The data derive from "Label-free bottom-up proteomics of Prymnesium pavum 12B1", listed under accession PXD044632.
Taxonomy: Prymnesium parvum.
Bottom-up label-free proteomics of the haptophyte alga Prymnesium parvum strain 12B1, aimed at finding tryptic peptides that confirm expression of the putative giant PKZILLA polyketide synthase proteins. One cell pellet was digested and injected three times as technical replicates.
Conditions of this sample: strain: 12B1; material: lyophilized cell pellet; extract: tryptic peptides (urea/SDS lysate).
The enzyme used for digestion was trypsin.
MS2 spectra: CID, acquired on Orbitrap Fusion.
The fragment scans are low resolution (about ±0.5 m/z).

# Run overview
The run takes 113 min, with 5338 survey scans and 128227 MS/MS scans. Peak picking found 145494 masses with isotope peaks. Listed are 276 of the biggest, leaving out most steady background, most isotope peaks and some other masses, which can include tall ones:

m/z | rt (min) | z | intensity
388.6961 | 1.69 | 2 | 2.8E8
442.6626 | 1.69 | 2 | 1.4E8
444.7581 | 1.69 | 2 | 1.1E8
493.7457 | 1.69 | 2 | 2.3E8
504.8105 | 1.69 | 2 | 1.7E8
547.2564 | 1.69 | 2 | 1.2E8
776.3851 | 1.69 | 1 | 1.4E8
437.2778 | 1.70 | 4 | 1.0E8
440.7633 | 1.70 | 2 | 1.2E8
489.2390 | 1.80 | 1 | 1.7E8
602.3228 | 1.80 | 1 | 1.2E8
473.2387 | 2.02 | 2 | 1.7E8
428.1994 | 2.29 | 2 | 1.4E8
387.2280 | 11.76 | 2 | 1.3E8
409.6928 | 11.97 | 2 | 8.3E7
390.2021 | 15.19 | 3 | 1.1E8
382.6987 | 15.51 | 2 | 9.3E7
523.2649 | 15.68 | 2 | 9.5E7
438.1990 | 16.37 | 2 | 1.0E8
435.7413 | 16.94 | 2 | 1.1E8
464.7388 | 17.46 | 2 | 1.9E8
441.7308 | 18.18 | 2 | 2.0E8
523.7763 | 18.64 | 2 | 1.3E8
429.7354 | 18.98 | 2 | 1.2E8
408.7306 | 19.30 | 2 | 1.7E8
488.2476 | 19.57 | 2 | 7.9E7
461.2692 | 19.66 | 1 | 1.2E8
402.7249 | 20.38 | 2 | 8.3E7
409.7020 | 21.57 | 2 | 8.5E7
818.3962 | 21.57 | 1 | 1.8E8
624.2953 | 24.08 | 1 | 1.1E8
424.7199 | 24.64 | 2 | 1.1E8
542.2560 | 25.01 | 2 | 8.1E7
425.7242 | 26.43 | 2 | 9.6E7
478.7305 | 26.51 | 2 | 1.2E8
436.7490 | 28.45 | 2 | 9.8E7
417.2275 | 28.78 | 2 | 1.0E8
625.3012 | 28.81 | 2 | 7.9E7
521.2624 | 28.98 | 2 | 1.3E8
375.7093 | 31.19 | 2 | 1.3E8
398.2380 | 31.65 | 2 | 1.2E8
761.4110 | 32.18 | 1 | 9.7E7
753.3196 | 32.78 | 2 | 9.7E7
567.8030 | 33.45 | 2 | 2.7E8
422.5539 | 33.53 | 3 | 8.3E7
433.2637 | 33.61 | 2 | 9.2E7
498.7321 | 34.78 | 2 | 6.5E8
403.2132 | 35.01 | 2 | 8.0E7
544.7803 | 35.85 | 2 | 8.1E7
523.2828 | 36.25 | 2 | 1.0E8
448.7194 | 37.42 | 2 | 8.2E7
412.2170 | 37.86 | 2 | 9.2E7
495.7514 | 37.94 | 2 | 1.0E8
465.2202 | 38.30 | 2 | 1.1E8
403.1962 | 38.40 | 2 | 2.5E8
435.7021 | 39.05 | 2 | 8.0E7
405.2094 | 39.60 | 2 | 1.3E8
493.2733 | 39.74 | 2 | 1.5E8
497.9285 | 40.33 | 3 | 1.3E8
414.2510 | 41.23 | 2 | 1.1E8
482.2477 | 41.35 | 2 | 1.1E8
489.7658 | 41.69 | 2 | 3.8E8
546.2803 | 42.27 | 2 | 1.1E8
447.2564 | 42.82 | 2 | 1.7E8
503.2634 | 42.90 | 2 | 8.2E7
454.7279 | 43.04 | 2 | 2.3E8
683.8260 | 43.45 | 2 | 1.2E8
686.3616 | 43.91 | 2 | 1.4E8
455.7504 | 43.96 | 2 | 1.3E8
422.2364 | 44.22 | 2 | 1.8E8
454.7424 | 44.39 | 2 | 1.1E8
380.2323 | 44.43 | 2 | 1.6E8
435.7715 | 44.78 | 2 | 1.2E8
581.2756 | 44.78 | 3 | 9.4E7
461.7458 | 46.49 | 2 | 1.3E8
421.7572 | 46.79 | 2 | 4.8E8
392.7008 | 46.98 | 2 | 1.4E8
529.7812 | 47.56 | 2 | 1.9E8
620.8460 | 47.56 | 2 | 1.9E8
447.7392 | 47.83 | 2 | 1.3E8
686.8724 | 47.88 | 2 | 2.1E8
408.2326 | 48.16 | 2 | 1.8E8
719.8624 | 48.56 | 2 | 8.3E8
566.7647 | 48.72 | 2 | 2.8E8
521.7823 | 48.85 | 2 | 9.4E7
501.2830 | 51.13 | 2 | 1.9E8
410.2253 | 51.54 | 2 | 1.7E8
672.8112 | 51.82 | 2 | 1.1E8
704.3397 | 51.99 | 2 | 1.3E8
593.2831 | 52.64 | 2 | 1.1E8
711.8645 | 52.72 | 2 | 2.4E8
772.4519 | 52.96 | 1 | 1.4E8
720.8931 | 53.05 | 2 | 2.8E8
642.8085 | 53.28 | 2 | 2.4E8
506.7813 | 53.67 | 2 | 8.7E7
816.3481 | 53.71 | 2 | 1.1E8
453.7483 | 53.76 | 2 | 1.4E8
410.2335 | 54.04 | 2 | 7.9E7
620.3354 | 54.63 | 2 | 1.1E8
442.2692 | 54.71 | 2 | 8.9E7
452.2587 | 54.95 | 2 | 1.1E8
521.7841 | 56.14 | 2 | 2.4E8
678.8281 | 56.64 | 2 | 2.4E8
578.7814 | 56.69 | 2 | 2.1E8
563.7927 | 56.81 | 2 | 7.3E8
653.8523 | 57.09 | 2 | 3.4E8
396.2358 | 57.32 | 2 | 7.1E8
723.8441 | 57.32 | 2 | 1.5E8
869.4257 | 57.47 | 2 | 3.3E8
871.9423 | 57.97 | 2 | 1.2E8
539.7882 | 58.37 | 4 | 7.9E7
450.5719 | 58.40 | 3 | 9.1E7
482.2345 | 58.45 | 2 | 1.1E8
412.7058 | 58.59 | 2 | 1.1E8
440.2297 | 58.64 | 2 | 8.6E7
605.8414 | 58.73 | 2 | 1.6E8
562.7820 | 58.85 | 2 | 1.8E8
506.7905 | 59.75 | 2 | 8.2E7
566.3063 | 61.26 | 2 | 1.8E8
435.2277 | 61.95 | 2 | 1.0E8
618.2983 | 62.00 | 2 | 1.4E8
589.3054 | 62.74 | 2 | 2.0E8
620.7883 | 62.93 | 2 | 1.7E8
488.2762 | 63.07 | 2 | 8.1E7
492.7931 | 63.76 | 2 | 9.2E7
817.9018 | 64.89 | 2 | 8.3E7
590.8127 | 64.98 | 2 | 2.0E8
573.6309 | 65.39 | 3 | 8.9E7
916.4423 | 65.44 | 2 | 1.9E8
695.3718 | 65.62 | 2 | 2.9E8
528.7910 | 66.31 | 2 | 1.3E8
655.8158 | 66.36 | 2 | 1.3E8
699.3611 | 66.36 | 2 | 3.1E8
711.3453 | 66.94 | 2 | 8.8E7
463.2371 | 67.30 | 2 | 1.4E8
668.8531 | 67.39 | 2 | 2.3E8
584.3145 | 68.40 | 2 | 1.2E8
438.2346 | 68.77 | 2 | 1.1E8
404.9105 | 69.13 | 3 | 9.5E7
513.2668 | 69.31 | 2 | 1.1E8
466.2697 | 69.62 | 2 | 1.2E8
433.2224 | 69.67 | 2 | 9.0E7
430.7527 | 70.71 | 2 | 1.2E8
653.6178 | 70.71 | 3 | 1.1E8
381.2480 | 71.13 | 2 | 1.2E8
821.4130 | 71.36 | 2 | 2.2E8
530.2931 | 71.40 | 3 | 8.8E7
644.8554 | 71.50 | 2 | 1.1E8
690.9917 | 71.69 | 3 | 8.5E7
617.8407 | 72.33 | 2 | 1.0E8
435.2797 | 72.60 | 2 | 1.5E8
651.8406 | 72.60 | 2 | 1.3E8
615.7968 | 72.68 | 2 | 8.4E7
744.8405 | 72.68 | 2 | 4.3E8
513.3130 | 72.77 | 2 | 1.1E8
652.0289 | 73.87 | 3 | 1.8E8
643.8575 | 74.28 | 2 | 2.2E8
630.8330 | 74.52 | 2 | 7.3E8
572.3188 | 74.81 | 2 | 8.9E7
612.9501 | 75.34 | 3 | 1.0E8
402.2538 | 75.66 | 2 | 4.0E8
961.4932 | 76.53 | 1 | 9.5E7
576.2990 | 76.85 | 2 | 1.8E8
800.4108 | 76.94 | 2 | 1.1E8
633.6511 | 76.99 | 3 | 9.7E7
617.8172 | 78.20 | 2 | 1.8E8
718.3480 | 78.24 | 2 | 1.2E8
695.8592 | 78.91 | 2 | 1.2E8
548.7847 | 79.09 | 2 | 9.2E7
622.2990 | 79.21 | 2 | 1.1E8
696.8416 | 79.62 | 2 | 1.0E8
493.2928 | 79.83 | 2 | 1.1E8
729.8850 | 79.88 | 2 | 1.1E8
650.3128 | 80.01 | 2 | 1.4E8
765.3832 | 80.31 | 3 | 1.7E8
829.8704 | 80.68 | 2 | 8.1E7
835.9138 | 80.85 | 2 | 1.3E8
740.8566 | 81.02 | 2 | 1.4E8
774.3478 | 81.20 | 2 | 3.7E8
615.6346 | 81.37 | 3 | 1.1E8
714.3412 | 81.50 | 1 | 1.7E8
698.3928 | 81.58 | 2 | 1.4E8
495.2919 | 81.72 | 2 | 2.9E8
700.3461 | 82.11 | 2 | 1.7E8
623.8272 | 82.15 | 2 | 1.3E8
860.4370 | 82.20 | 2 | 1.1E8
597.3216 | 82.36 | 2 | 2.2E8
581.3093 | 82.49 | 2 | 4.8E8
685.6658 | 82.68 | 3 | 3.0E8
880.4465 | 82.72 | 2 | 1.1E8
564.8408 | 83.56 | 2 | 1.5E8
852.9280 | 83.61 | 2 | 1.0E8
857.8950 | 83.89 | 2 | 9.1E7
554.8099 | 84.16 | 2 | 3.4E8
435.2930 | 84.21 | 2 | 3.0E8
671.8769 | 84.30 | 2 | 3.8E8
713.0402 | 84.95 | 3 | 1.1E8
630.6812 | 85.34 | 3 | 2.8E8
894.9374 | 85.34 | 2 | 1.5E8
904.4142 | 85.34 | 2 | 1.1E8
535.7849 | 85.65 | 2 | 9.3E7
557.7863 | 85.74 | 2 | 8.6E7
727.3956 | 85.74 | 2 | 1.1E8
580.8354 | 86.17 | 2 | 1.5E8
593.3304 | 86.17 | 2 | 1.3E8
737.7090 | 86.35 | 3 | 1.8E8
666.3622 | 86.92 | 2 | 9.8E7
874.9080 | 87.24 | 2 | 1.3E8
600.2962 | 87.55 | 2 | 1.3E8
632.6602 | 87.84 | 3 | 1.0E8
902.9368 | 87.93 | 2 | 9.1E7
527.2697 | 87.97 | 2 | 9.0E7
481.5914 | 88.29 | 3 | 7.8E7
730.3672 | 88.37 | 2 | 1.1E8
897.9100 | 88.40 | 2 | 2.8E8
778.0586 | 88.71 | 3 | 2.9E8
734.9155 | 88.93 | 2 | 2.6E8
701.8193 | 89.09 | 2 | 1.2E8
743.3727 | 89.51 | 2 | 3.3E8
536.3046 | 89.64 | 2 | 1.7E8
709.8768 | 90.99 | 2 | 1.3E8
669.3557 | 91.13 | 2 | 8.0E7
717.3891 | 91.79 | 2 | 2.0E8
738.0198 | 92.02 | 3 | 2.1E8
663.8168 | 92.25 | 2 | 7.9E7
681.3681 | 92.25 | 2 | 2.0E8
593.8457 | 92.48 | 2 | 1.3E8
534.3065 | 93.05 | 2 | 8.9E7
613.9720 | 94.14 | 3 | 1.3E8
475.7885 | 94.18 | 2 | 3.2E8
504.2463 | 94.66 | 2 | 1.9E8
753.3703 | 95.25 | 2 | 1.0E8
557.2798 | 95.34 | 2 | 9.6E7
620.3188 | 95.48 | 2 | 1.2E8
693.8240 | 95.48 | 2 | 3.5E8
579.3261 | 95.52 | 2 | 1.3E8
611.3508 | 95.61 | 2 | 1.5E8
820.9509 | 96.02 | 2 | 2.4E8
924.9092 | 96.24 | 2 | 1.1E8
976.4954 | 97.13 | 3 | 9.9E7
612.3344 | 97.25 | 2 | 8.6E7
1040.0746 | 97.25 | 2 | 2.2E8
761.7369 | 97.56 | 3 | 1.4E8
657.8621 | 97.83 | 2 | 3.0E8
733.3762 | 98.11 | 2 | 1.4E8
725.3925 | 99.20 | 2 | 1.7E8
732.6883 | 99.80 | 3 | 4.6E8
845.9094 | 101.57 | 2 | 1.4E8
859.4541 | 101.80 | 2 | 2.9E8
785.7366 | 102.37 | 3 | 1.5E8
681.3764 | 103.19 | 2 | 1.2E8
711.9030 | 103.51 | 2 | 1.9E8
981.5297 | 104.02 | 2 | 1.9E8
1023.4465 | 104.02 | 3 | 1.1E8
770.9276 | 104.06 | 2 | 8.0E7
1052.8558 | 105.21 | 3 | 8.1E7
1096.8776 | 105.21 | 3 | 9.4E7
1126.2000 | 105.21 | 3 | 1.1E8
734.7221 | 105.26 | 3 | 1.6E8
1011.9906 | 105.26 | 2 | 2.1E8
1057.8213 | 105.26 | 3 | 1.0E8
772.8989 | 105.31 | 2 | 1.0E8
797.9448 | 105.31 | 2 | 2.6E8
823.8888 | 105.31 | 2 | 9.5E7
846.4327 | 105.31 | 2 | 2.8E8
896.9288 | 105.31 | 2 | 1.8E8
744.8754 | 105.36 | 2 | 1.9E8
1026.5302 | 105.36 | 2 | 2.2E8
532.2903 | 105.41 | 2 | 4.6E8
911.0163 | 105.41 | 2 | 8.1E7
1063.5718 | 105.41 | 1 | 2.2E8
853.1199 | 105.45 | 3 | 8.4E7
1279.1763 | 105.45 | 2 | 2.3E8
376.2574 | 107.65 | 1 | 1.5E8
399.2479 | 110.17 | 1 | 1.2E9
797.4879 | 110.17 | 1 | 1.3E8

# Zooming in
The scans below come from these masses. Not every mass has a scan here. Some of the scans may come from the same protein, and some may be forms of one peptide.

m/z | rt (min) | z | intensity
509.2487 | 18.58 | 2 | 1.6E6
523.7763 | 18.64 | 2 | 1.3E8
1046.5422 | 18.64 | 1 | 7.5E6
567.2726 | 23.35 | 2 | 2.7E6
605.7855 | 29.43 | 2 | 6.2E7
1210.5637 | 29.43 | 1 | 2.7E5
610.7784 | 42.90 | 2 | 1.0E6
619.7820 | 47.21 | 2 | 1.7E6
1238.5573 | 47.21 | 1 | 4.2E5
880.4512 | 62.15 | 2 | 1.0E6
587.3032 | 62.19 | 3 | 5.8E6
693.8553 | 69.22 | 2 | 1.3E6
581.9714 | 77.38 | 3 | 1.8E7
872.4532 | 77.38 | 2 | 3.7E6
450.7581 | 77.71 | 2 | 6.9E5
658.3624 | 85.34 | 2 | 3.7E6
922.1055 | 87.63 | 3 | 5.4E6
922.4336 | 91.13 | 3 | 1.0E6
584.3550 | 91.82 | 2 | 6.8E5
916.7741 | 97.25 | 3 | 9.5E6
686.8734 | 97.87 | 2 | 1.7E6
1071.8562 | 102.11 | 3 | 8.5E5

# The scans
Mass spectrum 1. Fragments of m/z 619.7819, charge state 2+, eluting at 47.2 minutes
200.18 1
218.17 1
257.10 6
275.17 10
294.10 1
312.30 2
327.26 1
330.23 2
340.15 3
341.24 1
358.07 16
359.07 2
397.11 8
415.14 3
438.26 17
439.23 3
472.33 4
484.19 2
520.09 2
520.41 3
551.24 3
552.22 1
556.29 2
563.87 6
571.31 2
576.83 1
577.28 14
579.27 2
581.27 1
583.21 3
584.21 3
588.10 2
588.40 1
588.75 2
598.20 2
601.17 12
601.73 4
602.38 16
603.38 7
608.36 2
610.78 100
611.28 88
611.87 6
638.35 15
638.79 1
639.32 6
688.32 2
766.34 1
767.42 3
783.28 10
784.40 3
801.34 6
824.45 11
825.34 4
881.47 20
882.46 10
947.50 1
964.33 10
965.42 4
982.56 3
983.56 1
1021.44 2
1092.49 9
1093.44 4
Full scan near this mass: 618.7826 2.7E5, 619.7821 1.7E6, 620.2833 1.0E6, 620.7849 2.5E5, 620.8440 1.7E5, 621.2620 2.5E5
Interpretation: (fo)-GNGTGGESIYGAK, probability 85%; anything else, probability 15%
Protein: Peptidyl-prolyl cis-trans isomerase (AB1Y20_022362, A0AB34JIL1)
Annotation: 218.17 is y2, 275.17 is y3, 438.26 is y4, 551.24 is y5, 638.35 is y6, 767.42 is y7, 824.45 is y8, 881.47 is y9, 982.56 is y10, 520.41 is y11++, 577.28 is y12++, 257.10 is b3, 358.07 is b4, 415.14 is b5, 472.33 is b6, 601.17 is b7, 801.34 is b9, 964.33 is b10, 1092.49 is b12, 340.15 is b4-H2O, 397.11 is b5-H2O, 583.21 is b7-H2O, 584.21 is b7-NH3, 783.28 is b9-H2O, 330.23 is a4, 610.78 is prec-H2O++, 359.07 is b4 13C, 439.23 is y4 13C, 552.22 is y5 13C, 825.34 is y8 13C, 882.46 is y9 13C, 983.56 is y10 13C, 1093.44 is b12 13C

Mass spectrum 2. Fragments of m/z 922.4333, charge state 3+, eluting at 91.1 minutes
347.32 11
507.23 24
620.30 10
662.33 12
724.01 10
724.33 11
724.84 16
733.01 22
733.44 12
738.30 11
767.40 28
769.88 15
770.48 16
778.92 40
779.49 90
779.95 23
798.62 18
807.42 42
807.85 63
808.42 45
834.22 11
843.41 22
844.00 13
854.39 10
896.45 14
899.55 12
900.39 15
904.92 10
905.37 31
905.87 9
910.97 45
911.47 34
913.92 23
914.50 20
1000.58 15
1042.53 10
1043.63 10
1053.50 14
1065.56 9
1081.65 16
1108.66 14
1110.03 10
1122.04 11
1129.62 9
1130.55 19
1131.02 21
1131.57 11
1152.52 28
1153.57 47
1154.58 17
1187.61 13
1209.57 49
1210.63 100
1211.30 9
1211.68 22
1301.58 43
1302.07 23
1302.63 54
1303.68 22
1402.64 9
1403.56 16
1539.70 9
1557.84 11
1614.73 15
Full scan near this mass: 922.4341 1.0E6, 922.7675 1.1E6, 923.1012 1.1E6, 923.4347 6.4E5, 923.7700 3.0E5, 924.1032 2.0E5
Interpretation: HTGPGVLSM(ox)ANAGPGTNGSQ(deam)FFLC(cam)TVK, probability 55%; HTGPGVLSM(ox)ANAGPGTN(deam)GSQFFLC(cam)TVK, probability 35%; HTGP(ox)GVLSMANAGPGTNGSQ(deam)FFLC(cam)TVK, probability 5%
Localization is not certain.
Protein: Peptidyl-prolyl cis-trans isomerase (AB1Y20_022362, A0AB34JIL1)
Annotation (best match): 347.32 is y3, 507.23 is y4, 620.30 is y5, 767.40 is y6, 914.50 is y7, 1130.55 is y9, 1187.61 is y10, 1301.58 is y11, 1402.64 is y12, 778.92 is y14++, 807.85 is y15++, 900.39 is y17++, 662.33 is b7, 896.45 is b9, 1081.65 is b11, 1152.52 is b12, 1209.57 is b13, 733.01 is b16++, 1539.70 is y14-NH3, 769.88 is y14-H2O++, 724.01 is b16-H2O++, 1053.50 is a11, 1043.63 is y8 or y20-H2O++

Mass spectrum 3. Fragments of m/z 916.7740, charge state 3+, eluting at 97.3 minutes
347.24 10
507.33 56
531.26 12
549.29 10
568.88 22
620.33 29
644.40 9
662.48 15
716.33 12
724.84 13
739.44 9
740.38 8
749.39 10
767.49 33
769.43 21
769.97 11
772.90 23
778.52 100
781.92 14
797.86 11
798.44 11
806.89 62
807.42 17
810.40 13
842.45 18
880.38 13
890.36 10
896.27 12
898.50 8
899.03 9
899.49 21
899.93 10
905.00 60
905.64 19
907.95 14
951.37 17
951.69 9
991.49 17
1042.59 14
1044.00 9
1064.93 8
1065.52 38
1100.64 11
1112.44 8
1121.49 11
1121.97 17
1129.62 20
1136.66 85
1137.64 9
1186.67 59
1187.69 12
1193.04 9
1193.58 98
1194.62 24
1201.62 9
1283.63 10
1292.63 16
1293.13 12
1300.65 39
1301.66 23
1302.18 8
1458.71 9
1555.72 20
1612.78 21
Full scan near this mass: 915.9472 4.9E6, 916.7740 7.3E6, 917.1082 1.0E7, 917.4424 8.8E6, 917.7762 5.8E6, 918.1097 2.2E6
Interpretation: HTGPGVLSMANAGPGTNGSQFFLC(cam)TVK, probability 99%
Protein: Peptidyl-prolyl cis-trans isomerase (AB1Y20_022362, A0AB34JIL1)
Annotation: 347.24 is y3, 507.33 is y4, 620.33 is y5, 767.49 is y6, 1042.59 is y8, 1129.62 is y9, 1186.67 is y10, 1300.65 is y11, 1458.71 is y13, 1555.72 is y14, 778.52 is y14++, 1612.78 is y15, 806.89 is y15++, 842.45 is y16++, 899.49 is y17++, 1044.00 is y20++, 1100.64 is y21++, 549.29 is b6, 662.48 is b7, 749.39 is b8, 880.38 is b9, 951.37 is b10, 1065.52 is b11, 1136.66 is b12, 568.88 is b12++, 1193.58 is b13, 724.84 is b16++, 781.92 is b17++, 810.40 is b18++, 1064.93 is b22++, 1121.97 is b23++, 1201.62 is b24++, 1283.63 is y11-NH3, 769.43 is y14-H2O++, 797.86 is y15-H2O++, 531.26 is b6-H2O, 644.40 is b7-H2O, 772.90 is b17-H2O++, 1292.63 is b26-H2O++, 716.33 is b16-NH3++ or b16-H2O++, 991.49 is b21++ or y19-H2O++, 1193.04 is b24-NH3++ or b24-H2O++, 1137.64 is b12 13C, 1187.69 is y10 13C, 1194.62 is b13 13C

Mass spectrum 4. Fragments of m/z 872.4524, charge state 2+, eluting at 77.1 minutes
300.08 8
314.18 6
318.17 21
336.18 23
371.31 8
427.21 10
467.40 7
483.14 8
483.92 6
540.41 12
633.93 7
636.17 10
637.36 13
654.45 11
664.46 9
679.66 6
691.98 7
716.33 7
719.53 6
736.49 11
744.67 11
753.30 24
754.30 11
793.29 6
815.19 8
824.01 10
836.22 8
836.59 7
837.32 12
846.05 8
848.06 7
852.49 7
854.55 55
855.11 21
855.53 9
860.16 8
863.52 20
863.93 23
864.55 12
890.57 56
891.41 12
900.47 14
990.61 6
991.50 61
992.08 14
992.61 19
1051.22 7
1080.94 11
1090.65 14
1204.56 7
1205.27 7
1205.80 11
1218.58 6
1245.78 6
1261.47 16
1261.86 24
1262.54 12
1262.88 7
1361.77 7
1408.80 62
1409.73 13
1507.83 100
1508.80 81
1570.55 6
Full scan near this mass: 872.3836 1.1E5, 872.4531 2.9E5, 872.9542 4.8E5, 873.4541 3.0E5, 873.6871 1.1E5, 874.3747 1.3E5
Interpretation: HVVFGNVTPETMSVVK, probability 99%
Protein: Peptidyl-prolyl cis-trans isomerase (AB1Y20_022362, A0AB34JIL1)
Annotation: 664.46 is y6, 793.29 is y7, 890.57 is y8, 991.50 is y9, 1090.65 is y10, 1204.56 is y11, 1261.86 is y12, 1408.80 is y13, 1507.83 is y14, 336.18 is b3, 483.14 is b4, 540.41 is b5, 654.45 is b6, 753.30 is b7, 854.55 is b8, 318.17 is b3-H2O, 637.36 is b6-NH3, 736.49 is b7-NH3, 836.59 is b8-H2O, 863.52 is prec-H2O++, 754.30 is b7 13C, 891.41 is y8 13C, 1409.73 is y13 13C, 1508.80 is y14 13C

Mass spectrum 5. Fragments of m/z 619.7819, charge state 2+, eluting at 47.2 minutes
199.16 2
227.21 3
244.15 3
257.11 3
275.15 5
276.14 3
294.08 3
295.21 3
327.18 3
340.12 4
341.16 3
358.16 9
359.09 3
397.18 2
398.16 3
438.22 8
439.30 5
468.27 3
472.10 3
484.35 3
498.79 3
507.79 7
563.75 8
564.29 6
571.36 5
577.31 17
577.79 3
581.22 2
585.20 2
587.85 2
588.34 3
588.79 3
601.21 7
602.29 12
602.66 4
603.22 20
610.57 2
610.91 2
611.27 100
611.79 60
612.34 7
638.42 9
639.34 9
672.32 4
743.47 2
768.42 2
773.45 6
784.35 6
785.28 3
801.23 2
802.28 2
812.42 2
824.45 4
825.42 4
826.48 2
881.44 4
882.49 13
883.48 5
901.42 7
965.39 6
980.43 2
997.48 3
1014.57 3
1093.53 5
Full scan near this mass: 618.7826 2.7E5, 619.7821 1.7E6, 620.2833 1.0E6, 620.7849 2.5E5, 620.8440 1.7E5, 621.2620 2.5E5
Same precursor as scan 1 and at about the same time. Recurring here: scan 1's b6, b7, y3, y4, y6, y8, y9 and y12++.
Interpretation: (fo)-GNGTGGESIYGAK, probability 90%
Protein: Peptidyl-prolyl cis-trans isomerase (AB1Y20_022362, A0AB34JIL1)
Annotation: 275.15 is y3, 438.22 is y4, 638.42 is y6, 824.45 is y8, 881.44 is y9, 577.31 is y12++, 358.16 is b4, 472.10 is b6, 601.21 is b7, 340.12 is b4-H2O, 397.18 is b5-H2O, 398.16 is b5-NH3, 784.35 is b9-NH3, 611.27 is prec-H2O++, 359.09 is b4 13C, 785.28 is b9-NH3 13C

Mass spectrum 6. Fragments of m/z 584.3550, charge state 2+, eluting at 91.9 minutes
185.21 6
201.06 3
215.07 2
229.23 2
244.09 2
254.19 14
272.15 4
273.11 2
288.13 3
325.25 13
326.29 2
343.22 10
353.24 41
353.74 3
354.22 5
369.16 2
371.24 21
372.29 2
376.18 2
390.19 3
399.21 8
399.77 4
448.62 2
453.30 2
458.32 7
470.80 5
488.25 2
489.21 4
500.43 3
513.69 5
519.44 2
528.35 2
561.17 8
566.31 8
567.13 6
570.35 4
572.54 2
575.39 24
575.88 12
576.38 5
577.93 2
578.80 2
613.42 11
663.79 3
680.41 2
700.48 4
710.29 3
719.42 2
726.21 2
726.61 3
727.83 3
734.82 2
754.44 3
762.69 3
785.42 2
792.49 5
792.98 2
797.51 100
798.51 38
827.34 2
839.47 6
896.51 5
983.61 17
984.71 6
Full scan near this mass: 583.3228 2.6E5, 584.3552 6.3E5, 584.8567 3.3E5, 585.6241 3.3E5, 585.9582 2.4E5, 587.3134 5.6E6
Interpretation: LASVPEIGLLR, probability 99%
Protein: Vacuolar protein 14 C-terminal Fig4-binding domain-containing protein (AB1Y20_010115, A0AB34K7Z3)
Annotation: 288.13 is y2, 458.32 is y4, 700.48 is y6, 797.51 is y7, 399.21 is y7++, 896.51 is y8, 983.61 is y9, 185.21 is b2, 272.15 is b3, 371.24 is b4, 254.19 is b3-H2O, 353.24 is b4-H2O, 244.09 is a3, 343.22 is a4, 575.39 is prec-H2O++, 372.29 is b4 13C, 798.51 is y7 13C, 984.71 is y9 13C

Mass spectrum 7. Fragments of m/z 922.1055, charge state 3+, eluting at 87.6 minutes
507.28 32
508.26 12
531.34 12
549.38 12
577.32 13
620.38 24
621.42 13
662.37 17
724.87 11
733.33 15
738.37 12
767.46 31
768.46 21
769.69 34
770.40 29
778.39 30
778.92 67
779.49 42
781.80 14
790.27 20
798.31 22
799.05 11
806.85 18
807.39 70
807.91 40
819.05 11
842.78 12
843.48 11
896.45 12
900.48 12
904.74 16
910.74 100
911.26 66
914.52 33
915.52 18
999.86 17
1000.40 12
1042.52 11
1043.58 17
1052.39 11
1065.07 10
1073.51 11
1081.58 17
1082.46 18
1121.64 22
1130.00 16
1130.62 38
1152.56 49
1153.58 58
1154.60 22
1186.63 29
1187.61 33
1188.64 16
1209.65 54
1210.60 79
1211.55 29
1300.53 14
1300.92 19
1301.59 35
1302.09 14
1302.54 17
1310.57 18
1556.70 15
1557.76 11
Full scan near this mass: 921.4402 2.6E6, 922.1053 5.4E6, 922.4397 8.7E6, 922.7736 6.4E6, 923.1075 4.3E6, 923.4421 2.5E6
Relative to scan 3, this peptide measures about 15.99 Da heavier. Recurring here: that scan's y4, y5, y6, y8, y10, y14++, y15++ and y16++. Shifted by that mass, divided by the ion's charge: scan 3's b9 to 896.45, b11 to 1081.58, b12 to 1152.56, y20++ to 1052.39.
Interpretation: HTGPGVLSM(ox)ANAGPGTNGSQFFLC(cam)TVK, probability 99%
Protein: Peptidyl-prolyl cis-trans isomerase (AB1Y20_022362, A0AB34JIL1)
Annotation: 507.28 is y4, 620.38 is y5, 767.46 is y6, 914.52 is y7, 1042.52 is y8, 1186.63 is y10, 778.39 is y14++, 807.39 is y15++, 842.78 is y16++, 1052.39 is y20++, 549.38 is b6, 662.37 is b7, 896.45 is b9, 1081.58 is b11, 1152.56 is b12, 531.34 is b6-H2O, 1209.65 is b13 or b24++, 1300.53 is y11 or b26-H2O++, 508.26 is y4 13C, 621.42 is y5 13C, 915.52 is y7 13C

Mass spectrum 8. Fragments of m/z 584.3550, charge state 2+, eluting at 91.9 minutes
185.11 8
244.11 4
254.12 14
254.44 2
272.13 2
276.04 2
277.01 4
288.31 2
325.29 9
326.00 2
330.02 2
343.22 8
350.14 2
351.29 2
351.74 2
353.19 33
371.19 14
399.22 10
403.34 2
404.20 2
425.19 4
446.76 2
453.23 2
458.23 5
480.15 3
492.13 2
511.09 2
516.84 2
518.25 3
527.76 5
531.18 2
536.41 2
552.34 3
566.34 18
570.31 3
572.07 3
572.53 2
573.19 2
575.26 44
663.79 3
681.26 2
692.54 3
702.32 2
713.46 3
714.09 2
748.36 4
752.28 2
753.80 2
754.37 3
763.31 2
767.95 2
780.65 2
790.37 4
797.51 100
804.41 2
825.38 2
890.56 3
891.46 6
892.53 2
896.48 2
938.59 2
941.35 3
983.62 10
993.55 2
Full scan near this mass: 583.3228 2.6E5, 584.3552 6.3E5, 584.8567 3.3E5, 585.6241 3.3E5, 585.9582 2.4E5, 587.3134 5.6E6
The same precursor as scan 6 and at about the same time. The peaks in common include scan 6's b2, b3, b4, y2, y4, y7, y7++ and y9.
Interpretation: LASVPEIGLLR, probability 99%
Protein: Vacuolar protein 14 C-terminal Fig4-binding domain-containing protein (AB1Y20_010115, A0AB34K7Z3)
Annotation: 288.31 is y2, 458.23 is y4, 797.51 is y7, 399.22 is y7++, 983.62 is y9, 527.76 is y10++, 185.11 is b2, 272.13 is b3, 371.19 is b4, 993.55 is b10, 254.12 is b3-H2O, 353.19 is b4-H2O, 244.11 is a3, 343.22 is a4, 575.26 is prec-H2O++

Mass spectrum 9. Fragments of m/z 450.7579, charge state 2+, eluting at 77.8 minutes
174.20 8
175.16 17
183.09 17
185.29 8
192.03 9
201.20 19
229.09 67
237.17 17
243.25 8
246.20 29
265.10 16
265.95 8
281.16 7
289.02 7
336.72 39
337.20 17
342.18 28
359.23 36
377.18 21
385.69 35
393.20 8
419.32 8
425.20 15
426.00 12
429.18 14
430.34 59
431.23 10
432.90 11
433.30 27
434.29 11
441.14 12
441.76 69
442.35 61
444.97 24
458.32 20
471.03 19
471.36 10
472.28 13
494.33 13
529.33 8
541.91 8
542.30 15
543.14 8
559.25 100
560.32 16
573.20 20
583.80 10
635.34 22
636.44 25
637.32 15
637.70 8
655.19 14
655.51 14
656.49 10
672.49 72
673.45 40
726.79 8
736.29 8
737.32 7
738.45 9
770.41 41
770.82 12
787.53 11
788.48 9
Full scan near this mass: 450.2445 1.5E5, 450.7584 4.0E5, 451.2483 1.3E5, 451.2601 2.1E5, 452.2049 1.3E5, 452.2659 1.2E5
Interpretation: LDIEALAR, probability 99%
Protein: Vacuolar protein 14 C-terminal Fig4-binding domain-containing protein (AB1Y20_010115, A0AB34K7Z3)
Annotation: 175.16 is y1, 246.20 is y2, 359.23 is y3, 430.34 is y4, 559.25 is y5, 672.49 is y6, 336.72 is y6++, 787.53 is y7, 229.09 is b2, 342.18 is b3, 471.36 is b4, 542.30 is b5, 201.20 is a2, 655.51 is b6 or y6-NH3, 441.76 is prec-H2O++, 431.23 is y4 13C, 560.32 is y5 13C, 673.45 is y6 13C

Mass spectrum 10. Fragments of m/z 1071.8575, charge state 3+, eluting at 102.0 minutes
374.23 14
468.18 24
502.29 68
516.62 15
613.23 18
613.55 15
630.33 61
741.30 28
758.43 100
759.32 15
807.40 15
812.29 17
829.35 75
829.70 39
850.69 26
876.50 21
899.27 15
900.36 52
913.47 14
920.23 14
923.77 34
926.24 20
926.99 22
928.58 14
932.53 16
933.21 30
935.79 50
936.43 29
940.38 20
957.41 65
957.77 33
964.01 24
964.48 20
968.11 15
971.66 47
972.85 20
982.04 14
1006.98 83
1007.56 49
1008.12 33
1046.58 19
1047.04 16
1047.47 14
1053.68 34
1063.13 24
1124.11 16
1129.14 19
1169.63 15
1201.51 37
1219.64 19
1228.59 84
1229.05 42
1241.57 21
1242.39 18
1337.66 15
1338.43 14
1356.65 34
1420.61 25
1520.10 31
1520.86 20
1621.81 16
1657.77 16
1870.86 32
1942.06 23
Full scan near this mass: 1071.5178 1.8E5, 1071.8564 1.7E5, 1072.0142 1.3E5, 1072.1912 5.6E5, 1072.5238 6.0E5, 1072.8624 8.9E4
Interpretation: AAVPALGGPGGSADSSYQAAAAAAMLQAQQQQAR, probability 90%
Protein: SAM domain-containing protein (AB1Y20_022936, A0AB34JF68)
Annotation: 374.23 is y3, 502.29 is y4, 630.33 is y5, 758.43 is y6, 829.35 is y7, 957.41 is y8, 1201.51 is y10, 1047.04 is y20++, 1657.77 is b19, 829.70 is b19++, 900.36 is b21++, 1870.86 is b22, 936.43 is b22++, 1942.06 is b23, 971.66 is b23++, 1006.98 is b24++, 1129.14 is b26++, 1228.59 is b28++, 1356.65 is b30++, 1420.61 is b31++, 1520.10 is b33++, 613.23 is y5-NH3, 741.30 is y6-NH3, 940.38 is y8-NH3, 926.99 is b22-H2O++, 1219.64 is b28-H2O++, 759.32 is y6 13C

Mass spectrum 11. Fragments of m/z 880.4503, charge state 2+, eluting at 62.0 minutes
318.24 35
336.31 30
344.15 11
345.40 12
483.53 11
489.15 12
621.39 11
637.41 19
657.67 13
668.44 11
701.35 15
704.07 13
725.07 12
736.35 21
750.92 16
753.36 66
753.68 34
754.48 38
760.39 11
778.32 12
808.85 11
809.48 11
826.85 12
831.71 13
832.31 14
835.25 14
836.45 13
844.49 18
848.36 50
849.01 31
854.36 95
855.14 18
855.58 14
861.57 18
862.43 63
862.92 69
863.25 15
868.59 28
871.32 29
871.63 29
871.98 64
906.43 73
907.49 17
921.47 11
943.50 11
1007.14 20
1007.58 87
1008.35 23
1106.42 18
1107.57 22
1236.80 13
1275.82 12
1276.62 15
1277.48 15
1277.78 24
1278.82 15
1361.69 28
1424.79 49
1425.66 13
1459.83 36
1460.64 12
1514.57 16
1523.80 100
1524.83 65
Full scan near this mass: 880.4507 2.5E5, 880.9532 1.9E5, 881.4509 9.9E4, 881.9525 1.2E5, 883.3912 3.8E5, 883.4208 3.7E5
Relative to scan 4, this peptide measures about 16.00 Da heavier. Shared peaks include scan 4's b3, b4, b7 and b8. Moved by the same mass: that scan's y7 to 809.48, y8 to 906.43, y9 to 1007.58, y10 to 1106.42, y12 to 1277.78.
Interpretation: HVVFGNVTPETM(ox)SVVK, probability 99%
Protein: Peptidyl-prolyl cis-trans isomerase (AB1Y20_022362, A0AB34JIL1)
Annotation: 345.40 is y3, 809.48 is y7, 906.43 is y8, 1007.58 is y9, 1106.42 is y10, 1277.78 is y12, 1424.79 is y13, 1523.80 is y14, 336.31 is b3, 483.53 is b4, 753.36 is b7, 854.36 is b8, 318.24 is b3-H2O, 637.41 is b6-NH3, 736.35 is b7-NH3, 871.32 is prec-H2O++, 907.49 is y8 13C, 1278.82 is y12 13C, 1425.66 is y13 13C, 1524.83 is y14 13C

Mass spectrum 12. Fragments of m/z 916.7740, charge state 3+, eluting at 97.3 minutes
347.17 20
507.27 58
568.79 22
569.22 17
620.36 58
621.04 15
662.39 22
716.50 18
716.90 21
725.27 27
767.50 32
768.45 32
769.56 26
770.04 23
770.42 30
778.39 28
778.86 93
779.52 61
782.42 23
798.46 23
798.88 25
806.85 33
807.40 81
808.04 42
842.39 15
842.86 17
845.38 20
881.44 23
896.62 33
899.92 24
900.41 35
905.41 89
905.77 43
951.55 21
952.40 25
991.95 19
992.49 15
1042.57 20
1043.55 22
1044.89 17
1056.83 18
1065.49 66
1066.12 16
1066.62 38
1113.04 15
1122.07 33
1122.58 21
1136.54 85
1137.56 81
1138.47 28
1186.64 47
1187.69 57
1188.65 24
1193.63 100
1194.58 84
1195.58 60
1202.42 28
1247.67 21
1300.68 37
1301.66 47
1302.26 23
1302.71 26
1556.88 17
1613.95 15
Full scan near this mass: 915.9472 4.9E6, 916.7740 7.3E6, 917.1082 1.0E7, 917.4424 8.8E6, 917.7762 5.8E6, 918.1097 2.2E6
The same precursor as scan 3 and at about the same time. Shared peaks include scan 3's y6, y8, y10, y11, y14++, y15++, y16++ and y17++.
Interpretation: HTGPGVLSMANAGPGTNGSQFFLC(cam)TVK, probability 99%
Protein: Peptidyl-prolyl cis-trans isomerase (AB1Y20_022362, A0AB34JIL1)
Annotation: 347.17 is y3, 507.27 is y4, 620.36 is y5, 767.50 is y6, 1042.57 is y8, 1186.64 is y10, 1300.68 is y11, 778.86 is y14++, 806.85 is y15++, 842.86 is y16++, 899.92 is y17++, 662.39 is b7, 951.55 is b10, 1065.49 is b11, 1136.54 is b12, 568.79 is b12++, 1193.63 is b13, 725.27 is b16++, 1301.66 is b26++, 845.38 is b19-NH3++ or b19-H2O++, 1194.58 is b13 13C

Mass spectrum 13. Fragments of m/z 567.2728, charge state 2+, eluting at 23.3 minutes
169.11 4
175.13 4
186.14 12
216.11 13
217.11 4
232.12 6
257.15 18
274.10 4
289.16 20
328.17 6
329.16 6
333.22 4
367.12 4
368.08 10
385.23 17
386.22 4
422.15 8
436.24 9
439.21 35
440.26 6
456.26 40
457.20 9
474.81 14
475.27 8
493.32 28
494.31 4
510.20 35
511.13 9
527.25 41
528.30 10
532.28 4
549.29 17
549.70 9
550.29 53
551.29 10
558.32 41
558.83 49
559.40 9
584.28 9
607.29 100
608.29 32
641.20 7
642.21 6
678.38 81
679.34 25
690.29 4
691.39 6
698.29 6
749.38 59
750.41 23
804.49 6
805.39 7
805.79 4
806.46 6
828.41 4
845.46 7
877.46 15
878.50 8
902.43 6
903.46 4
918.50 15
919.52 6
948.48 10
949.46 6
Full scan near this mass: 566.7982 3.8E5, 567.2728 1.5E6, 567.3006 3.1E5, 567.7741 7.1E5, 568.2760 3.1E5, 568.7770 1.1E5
Interpretation: ANAQAAGGGFGGR, probability 99%
Protein: SAM domain-containing protein (AB1Y20_022936, A0AB34JF68)
Annotation: 175.13 is y1, 232.12 is y2, 289.16 is y3, 436.24 is y4, 493.32 is y5, 550.29 is y6, 607.29 is y7, 678.38 is y8, 749.38 is y9, 877.46 is y10, 948.48 is y11, 474.81 is y11++, 186.14 is b2, 257.15 is b3, 385.23 is b4, 456.26 is b5, 527.25 is b6, 584.28 is b7, 641.20 is b8, 698.29 is b9, 845.46 is b10, 902.43 is b11, 475.27 is y5-H2O, 169.11 is b2-NH3, 367.12 is b4-H2O, 368.08 is b4-NH3, 828.41 is b10-NH3, 439.21 is b5-NH3 or y10++, 558.32 is prec-H2O++, 386.22 is b4 13C, 457.20 is b5 13C, 494.31 is y5 13C, 528.30 is b6 13C, 551.29 is y6 13C, 608.29 is y7 13C, 679.34 is y8 13C, 750.41 is y9 13C, 878.50 is y10 13C, 903.46 is b11 13C, 949.46 is y11 13C

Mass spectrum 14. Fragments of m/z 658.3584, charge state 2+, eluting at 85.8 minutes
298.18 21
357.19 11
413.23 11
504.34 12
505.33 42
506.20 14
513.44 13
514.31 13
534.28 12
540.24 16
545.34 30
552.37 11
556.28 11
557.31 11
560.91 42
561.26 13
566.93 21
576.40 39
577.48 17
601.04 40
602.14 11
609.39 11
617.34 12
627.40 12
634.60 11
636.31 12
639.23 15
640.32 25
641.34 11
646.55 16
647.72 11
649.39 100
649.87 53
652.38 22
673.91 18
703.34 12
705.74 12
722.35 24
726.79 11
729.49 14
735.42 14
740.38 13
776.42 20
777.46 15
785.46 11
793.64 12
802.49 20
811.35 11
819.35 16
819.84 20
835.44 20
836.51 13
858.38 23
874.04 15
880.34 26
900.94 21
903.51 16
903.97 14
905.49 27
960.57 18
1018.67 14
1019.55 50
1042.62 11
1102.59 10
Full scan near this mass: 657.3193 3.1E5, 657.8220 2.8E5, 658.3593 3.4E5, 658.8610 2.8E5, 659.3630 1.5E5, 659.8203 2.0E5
Interpretation: SPLLESLASTAAR, probability 99%
Protein: Protein xylosyltransferase (AB1Y20_018314, A0AB34JPM7)
Annotation: 505.33 is y5, 576.40 is y6, 776.42 is y8, 905.49 is y9, 1018.67 is y10, 298.18 is b3, 540.24 is b5, 627.40 is b6, 740.38 is b7, 609.39 is b6-H2O, 722.35 is b7-H2O, 649.39 is prec-H2O++, 506.20 is y5 13C, 577.48 is y6 13C

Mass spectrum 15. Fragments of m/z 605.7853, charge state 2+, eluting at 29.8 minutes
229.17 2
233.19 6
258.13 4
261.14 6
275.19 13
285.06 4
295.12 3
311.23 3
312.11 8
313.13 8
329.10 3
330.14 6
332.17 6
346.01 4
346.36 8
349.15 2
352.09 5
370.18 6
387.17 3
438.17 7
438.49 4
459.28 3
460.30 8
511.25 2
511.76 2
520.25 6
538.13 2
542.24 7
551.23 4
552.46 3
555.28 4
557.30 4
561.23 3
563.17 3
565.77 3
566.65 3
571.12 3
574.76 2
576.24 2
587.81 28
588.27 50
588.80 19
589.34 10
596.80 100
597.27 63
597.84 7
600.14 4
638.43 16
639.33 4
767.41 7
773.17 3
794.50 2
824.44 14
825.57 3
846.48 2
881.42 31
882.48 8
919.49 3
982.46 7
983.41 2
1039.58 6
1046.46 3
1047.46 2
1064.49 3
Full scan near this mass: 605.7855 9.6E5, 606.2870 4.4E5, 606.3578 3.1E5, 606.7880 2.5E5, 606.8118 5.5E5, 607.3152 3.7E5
Against scan 1, this peptide measures about 27.99 Da lighter. Recurring here: that scan's y3, y4, y5, y6, y7, y8, y9 and y10. Shifted by that mass: scan 1's b3 to 229.17, b4 to 330.14, b5 to 387.17, b12 to 1064.49.
Interpretation: GNGTGGESIYGAK, probability 99%
Protein: Peptidyl-prolyl cis-trans isomerase (AB1Y20_022362, A0AB34JIL1)
Annotation: 275.19 is y3, 438.17 is y4, 551.23 is y5, 638.43 is y6, 767.41 is y7, 824.44 is y8, 881.42 is y9, 982.46 is y10, 1039.58 is y11, 229.17 is b3, 330.14 is b4, 387.17 is b5, 1064.49 is b12, 258.13 is y3-NH3, 312.11 is b4-H2O, 313.13 is b4-NH3, 370.18 is b5-NH3, 555.28 is b7-H2O, 919.49 is b10-NH3, 1046.46 is b12-H2O, 596.80 is prec-H2O++, 639.33 is y6 13C, 825.57 is y8 13C, 882.48 is y9 13C, 983.41 is y10 13C

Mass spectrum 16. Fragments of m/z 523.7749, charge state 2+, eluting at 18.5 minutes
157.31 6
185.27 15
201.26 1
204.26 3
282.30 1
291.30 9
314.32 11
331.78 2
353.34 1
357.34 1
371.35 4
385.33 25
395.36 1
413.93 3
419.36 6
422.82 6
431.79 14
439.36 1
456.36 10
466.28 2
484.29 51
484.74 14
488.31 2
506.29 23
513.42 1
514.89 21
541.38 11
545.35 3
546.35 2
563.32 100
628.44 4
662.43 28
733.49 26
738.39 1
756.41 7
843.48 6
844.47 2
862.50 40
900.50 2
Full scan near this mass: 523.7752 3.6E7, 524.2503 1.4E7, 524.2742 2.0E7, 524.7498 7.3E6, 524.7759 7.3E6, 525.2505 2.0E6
Interpretation: AIEAVGSQSGK, probability 99%
Protein: Peptidyl-prolyl cis-trans isomerase (AB1Y20_022362, A0AB34JIL1)
Annotation: 204.26 is y2, 291.30 is y3, 419.36 is y4, 506.29 is y5, 563.32 is y6, 662.43 is y7, 733.49 is y8, 862.50 is y9, 431.79 is y9++, 185.27 is b2, 314.32 is b3, 385.33 is b4, 484.29 is b5, 541.38 is b6, 628.44 is b7, 756.41 is b8, 843.48 is b9, 900.50 is b10, 545.35 is y6-H2O, 422.82 is y9-H2O++, 466.28 is b5-H2O, 157.31 is a2, 456.36 is a5, 514.89 is prec-H2O++

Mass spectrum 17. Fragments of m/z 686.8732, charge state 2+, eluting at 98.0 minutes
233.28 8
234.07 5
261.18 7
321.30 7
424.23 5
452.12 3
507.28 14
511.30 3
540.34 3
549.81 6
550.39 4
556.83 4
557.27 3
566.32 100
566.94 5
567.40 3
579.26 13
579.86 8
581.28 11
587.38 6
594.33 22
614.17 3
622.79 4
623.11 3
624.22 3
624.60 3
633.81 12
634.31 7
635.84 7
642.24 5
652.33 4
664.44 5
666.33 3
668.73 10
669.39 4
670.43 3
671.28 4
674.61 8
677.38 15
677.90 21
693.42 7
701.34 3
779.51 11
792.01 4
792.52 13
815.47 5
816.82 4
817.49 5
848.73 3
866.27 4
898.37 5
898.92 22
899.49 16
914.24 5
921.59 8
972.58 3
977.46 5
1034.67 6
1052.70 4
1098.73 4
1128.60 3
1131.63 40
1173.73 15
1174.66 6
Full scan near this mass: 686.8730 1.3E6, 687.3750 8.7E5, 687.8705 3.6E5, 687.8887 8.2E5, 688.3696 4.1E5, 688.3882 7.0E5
Interpretation: AGLPLEVVSWSSK, probability 99%
Protein: SAM domain-containing protein (AB1Y20_022936, A0AB34JF68)
Annotation: 507.28 is y4, 594.33 is y5, 693.42 is y6, 792.52 is y7, 921.59 is y8, 1131.63 is y10, 566.32 is y10++, 581.28 is b6, 779.51 is b8, 1052.70 is b10, 677.90 is prec-H2O++

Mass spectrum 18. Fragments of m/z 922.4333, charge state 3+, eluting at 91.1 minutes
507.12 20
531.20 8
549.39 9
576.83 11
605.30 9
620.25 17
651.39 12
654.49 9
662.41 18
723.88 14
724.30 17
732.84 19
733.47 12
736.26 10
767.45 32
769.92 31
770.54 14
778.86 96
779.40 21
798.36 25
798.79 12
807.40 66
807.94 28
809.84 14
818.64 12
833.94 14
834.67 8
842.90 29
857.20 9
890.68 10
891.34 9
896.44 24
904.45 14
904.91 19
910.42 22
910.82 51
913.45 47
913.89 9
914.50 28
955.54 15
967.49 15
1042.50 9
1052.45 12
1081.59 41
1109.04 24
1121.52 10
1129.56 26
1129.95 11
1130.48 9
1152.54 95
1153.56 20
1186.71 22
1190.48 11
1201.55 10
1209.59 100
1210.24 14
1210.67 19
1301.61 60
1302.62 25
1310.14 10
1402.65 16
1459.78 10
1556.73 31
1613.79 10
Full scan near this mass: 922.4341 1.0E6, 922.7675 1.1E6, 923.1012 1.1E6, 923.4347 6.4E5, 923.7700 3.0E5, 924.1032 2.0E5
Against scan 7, the neutral mass is about 0.98 Da heavier. Shared peaks include that scan's y6, y7, y8, y10, y14++, y15++, y16++ and y20++.
Interpretation: HTGPGVLSM(ox)ANAGPGTN(deam)GSQFFLC(cam)TVK, probability 98%
Protein: Peptidyl-prolyl cis-trans isomerase (AB1Y20_022362, A0AB34JIL1)
Annotation: 620.25 is y5, 767.45 is y6, 914.50 is y7, 1042.50 is y8, 1129.56 is y9, 1186.71 is y10, 1301.61 is y11, 651.39 is y11++, 1402.65 is y12, 1459.78 is y13, 1556.73 is y14, 778.86 is y14++, 1613.79 is y15, 807.40 is y15++, 842.90 is y16++, 1052.45 is y20++, 1109.04 is y21++, 549.39 is b6, 662.41 is b7, 896.44 is b9, 967.49 is b10, 1081.59 is b11, 1152.54 is b12, 576.83 is b12++, 1209.59 is b13, 605.30 is b13++, 732.84 is b16++, 1129.95 is b23++, 1210.24 is b24++, 1310.14 is b26++, 769.92 is y14-H2O++, 833.94 is y16-H2O++, 531.20 is b6-H2O, 723.88 is b16-H2O++, 809.84 is b18-H2O++, 1153.56 is b12 13C, 1302.62 is y11 13C

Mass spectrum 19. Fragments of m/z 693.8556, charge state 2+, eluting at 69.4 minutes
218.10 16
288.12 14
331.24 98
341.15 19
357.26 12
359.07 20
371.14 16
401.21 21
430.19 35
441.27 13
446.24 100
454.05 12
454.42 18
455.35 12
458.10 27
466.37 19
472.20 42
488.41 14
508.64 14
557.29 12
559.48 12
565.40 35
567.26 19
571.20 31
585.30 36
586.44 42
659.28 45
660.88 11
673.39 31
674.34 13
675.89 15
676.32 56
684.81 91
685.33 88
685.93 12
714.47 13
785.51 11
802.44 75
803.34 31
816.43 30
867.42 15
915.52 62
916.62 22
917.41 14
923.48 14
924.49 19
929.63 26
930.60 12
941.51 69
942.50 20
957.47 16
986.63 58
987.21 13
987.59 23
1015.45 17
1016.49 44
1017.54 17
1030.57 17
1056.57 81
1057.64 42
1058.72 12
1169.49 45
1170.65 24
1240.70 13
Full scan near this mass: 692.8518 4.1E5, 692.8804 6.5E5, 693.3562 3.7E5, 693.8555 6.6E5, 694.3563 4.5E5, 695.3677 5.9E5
Interpretation: LSEAAIENIDPSK, probability 99%
Protein: RCC1-like domain-containing protein (AB1Y20_016572, A0AB34IDR3)
Annotation: 331.24 is y3, 446.24 is y4, 559.48 is y5, 673.39 is y6, 802.44 is y7, 915.52 is y8, 986.63 is y9, 401.21 is b4, 472.20 is b5, 585.30 is b6, 714.47 is b7, 941.51 is b9, 1056.57 is b10, 1240.70 is b12, 567.26 is b6-H2O, 923.48 is b9-H2O, 924.49 is b9-NH3, 684.81 is prec-H2O++, 674.34 is y6 13C, 803.34 is y7 13C, 916.62 is y8 13C, 942.50 is b9 13C

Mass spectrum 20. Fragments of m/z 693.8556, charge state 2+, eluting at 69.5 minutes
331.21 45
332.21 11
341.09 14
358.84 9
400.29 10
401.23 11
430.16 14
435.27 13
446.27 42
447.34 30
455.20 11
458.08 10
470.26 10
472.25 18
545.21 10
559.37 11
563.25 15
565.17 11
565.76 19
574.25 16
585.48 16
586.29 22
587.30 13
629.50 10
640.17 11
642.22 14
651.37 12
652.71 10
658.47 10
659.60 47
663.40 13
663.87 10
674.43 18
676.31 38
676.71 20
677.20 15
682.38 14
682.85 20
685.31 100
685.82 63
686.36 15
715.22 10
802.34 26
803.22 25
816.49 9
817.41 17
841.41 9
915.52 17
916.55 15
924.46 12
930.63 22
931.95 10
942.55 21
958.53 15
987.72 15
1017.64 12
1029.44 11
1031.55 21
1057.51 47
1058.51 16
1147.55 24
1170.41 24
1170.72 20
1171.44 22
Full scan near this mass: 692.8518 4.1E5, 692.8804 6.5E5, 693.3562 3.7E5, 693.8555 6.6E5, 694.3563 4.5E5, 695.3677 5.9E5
The same precursor as scan 19 and at about the same time. Recurring here: that scan's b4, b5, y3, y4, y5, y7 and y8.
Interpretation: LSEAAIENIDPSK, probability 99%
Protein: RCC1-like domain-containing protein (AB1Y20_016572, A0AB34IDR3)
Annotation: 331.21 is y3, 446.27 is y4, 559.37 is y5, 802.34 is y7, 915.52 is y8, 1057.51 is y10, 401.23 is b4, 472.25 is b5, 924.46 is b9-NH3, 685.82 is prec-NH3++, 1058.51 is y10 13C

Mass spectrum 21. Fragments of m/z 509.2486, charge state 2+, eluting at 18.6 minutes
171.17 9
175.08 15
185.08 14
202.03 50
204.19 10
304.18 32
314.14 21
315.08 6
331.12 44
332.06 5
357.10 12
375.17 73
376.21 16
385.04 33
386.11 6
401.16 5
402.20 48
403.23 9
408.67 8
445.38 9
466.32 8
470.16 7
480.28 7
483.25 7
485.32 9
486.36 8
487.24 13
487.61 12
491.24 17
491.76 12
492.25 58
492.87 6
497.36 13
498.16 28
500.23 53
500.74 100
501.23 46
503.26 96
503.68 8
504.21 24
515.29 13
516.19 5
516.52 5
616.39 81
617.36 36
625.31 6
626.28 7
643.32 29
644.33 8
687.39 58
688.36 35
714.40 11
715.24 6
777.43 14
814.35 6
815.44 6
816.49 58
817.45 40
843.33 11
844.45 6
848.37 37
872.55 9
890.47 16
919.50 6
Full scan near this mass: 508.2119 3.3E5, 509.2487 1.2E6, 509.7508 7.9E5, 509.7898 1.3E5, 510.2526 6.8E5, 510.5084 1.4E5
Interpretation: SNEALQAER, probability 99%
Protein: RCC1-like domain-containing protein (AB1Y20_016572, A0AB34IDR3)
Annotation: 175.08 is y1, 304.18 is y2, 375.17 is y3, 503.26 is y4, 616.39 is y5, 687.39 is y6, 816.49 is y7, 408.67 is y7++, 202.03 is b2, 331.12 is b3, 402.20 is b4, 515.29 is b5, 643.32 is b6, 714.40 is b7, 843.33 is b8, 485.32 is y4-H2O, 185.08 is b2-NH3, 314.14 is b3-NH3, 498.16 is b5-NH3, 625.31 is b6-H2O, 626.28 is b6-NH3, 487.24 is a5, 500.74 is prec-H2O++, 376.21 is y3 13C, 403.23 is b4 13C, 516.19 is b5 13C, 617.36 is y5 13C, 644.33 is b6 13C, 715.24 is b7 13C, 844.45 is b8 13C

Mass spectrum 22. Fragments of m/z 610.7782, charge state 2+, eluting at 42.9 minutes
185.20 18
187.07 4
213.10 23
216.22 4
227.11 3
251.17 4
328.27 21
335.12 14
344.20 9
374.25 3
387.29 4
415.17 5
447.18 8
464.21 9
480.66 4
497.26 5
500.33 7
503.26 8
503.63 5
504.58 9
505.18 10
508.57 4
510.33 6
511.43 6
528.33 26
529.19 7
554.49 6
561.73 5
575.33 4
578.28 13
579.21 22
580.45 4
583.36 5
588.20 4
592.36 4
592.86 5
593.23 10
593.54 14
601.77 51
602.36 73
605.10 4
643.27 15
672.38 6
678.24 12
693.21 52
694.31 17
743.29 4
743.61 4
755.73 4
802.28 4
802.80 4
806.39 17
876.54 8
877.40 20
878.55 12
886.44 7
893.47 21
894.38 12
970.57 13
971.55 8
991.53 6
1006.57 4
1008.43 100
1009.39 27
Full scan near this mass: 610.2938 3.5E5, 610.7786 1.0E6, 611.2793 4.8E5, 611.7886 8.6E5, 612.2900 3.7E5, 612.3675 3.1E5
Interpretation: LVDSLDNEC(cam)R, probability 99%
Protein: RCC1-like domain-containing protein (AB1Y20_016572, A0AB34IDR3)
Annotation: 335.12 is y2, 464.21 is y3, 578.28 is y4, 693.21 is y5, 806.39 is y6, 893.47 is y7, 1008.43 is y8, 554.49 is y9++, 213.10 is b2, 328.27 is b3, 415.17 is b4, 528.33 is b5, 643.27 is b6, 886.44 is b8, 991.53 is y8-NH3, 510.33 is b5-H2O, 185.20 is a2, 387.29 is a4, 500.33 is a5, 447.18 is y3-NH3 or y7++, 601.77 is prec-H2O++, 529.19 is b5 13C, 694.31 is y5 13C, 894.38 is y7 13C, 1009.39 is y8 13C

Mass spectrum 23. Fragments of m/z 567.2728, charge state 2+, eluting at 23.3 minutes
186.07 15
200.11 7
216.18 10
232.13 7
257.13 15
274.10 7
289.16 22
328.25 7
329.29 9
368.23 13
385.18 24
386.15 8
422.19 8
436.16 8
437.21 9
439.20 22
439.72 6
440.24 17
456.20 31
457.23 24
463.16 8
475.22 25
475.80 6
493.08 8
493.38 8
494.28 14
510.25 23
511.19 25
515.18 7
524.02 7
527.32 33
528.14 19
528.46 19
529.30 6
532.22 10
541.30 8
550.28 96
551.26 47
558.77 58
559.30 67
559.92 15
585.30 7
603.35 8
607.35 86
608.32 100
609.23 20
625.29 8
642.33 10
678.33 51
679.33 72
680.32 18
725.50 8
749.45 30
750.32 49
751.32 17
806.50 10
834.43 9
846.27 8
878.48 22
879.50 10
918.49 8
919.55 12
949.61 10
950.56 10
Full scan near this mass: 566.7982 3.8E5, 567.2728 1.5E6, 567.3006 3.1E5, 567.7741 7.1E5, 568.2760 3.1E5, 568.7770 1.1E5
Same precursor as scan 13 and at about the same time. Recurring here: that scan's y2, y3, y4, y5, y6, y7, y8 and y9.
Interpretation: ANAQAAGGGFGGR, probability 99%
Protein: SAM domain-containing protein (AB1Y20_022936, A0AB34JF68)
Annotation: 232.13 is y2, 289.16 is y3, 436.16 is y4, 493.38 is y5, 550.28 is y6, 607.35 is y7, 678.33 is y8, 749.45 is y9, 186.07 is b2, 257.13 is b3, 385.18 is b4, 456.20 is b5, 527.32 is b6, 475.22 is y5-H2O, 368.23 is b4-NH3, 439.20 is b5-NH3, 510.25 is b6-NH3, 558.77 is prec-H2O++, 386.15 is b4 13C, 551.26 is y6 13C

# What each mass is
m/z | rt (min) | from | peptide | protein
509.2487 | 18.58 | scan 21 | SNEALQAER | RCC1-like domain-containing protein (A0AB34IDR3)
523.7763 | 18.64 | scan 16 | AIEAVGSQSGK | Peptidyl-prolyl cis-trans isomerase (A0AB34JIL1)
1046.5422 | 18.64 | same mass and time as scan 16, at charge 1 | AIEAVGSQSGK | Peptidyl-prolyl cis-trans isomerase (A0AB34JIL1)
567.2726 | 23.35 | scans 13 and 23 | ANAQAAGGGFGGR | SAM domain-containing protein (A0AB34JF68)
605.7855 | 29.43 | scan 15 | GNGTGGESIYGAK | Peptidyl-prolyl cis-trans isomerase (A0AB34JIL1)
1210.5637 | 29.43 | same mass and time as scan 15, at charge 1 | GNGTGGESIYGAK | Peptidyl-prolyl cis-trans isomerase (A0AB34JIL1)
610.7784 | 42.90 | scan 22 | LVDSLDNEC(cam)R | RCC1-like domain-containing protein (A0AB34IDR3)
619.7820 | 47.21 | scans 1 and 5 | (fo)-GNGTGGESIYGAK | Peptidyl-prolyl cis-trans isomerase (A0AB34JIL1)
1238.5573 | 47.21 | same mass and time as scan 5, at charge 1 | (fo)-GNGTGGESIYGAK | Peptidyl-prolyl cis-trans isomerase (A0AB34JIL1)
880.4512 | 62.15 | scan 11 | HVVFGNVTPETM(ox)SVVK | Peptidyl-prolyl cis-trans isomerase (A0AB34JIL1)
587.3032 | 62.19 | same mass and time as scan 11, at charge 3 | HVVFGNVTPETM(ox)SVVK | Peptidyl-prolyl cis-trans isomerase (A0AB34JIL1)
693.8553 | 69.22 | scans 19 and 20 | LSEAAIENIDPSK | RCC1-like domain-containing protein (A0AB34IDR3)
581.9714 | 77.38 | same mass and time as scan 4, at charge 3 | HVVFGNVTPETMSVVK | Peptidyl-prolyl cis-trans isomerase (A0AB34JIL1)
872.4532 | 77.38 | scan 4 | HVVFGNVTPETMSVVK | Peptidyl-prolyl cis-trans isomerase (A0AB34JIL1)
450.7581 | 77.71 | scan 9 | LDIEALAR | Vacuolar protein 14 C-terminal Fig4-binding domain-containing protein (A0AB34K7Z3)
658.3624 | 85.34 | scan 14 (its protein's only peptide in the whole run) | SPLLESLASTAAR | Protein xylosyltransferase (A0AB34JPM7) (rests on one peptide)
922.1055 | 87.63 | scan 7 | HTGPGVLSM(ox)ANAGPGTNGSQFFLC(cam)TVK | Peptidyl-prolyl cis-trans isomerase (A0AB34JIL1)
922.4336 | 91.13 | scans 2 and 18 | HTGPGVLSM(ox)ANAGPGTN(deam)GSQFFLC(cam)TVK | Peptidyl-prolyl cis-trans isomerase (A0AB34JIL1)
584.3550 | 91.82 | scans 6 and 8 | LASVPEIGLLR | Vacuolar protein 14 C-terminal Fig4-binding domain-containing protein (A0AB34K7Z3)
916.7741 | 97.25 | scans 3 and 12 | HTGPGVLSMANAGPGTNGSQFFLC(cam)TVK | Peptidyl-prolyl cis-trans isomerase (A0AB34JIL1)
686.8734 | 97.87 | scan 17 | AGLPLEVVSWSSK | SAM domain-containing protein (A0AB34JF68)
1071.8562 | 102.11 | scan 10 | AAVPALGGPGGSADSSYQAAAAAAMLQAQQQQAR | SAM domain-containing protein (A0AB34JF68)

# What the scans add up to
- Scans 1, 2, 3, 4, 5, 7, 11, 12, 15, 16 and 18: 4 peptides of Peptidyl-prolyl cis-trans isomerase (AB1Y20_022362, A0AB34JIL1). These scans cover residues 77-89, 99-125 and 133-159 of its 173 residues.
- Scans 6, 8 and 9: 2 peptides of Vacuolar protein 14 C-terminal Fig4-binding domain-containing protein (AB1Y20_010115, A0AB34K7Z3). These scans cover residues 393-400 and 596-606 of its 662 residues.
- Scans 10, 13, 17 and 23: 3 peptides of SAM domain-containing protein (AB1Y20_022936, A0AB34JF68). These scans cover residues 298-310 and 384-430 of its 465 residues.
- Scans 19, 20, 21 and 22: 3 peptides of RCC1-like domain-containing protein (AB1Y20_016572, A0AB34IDR3). These scans cover residues 299-307, 448-457 and 756-768 of its 870 residues.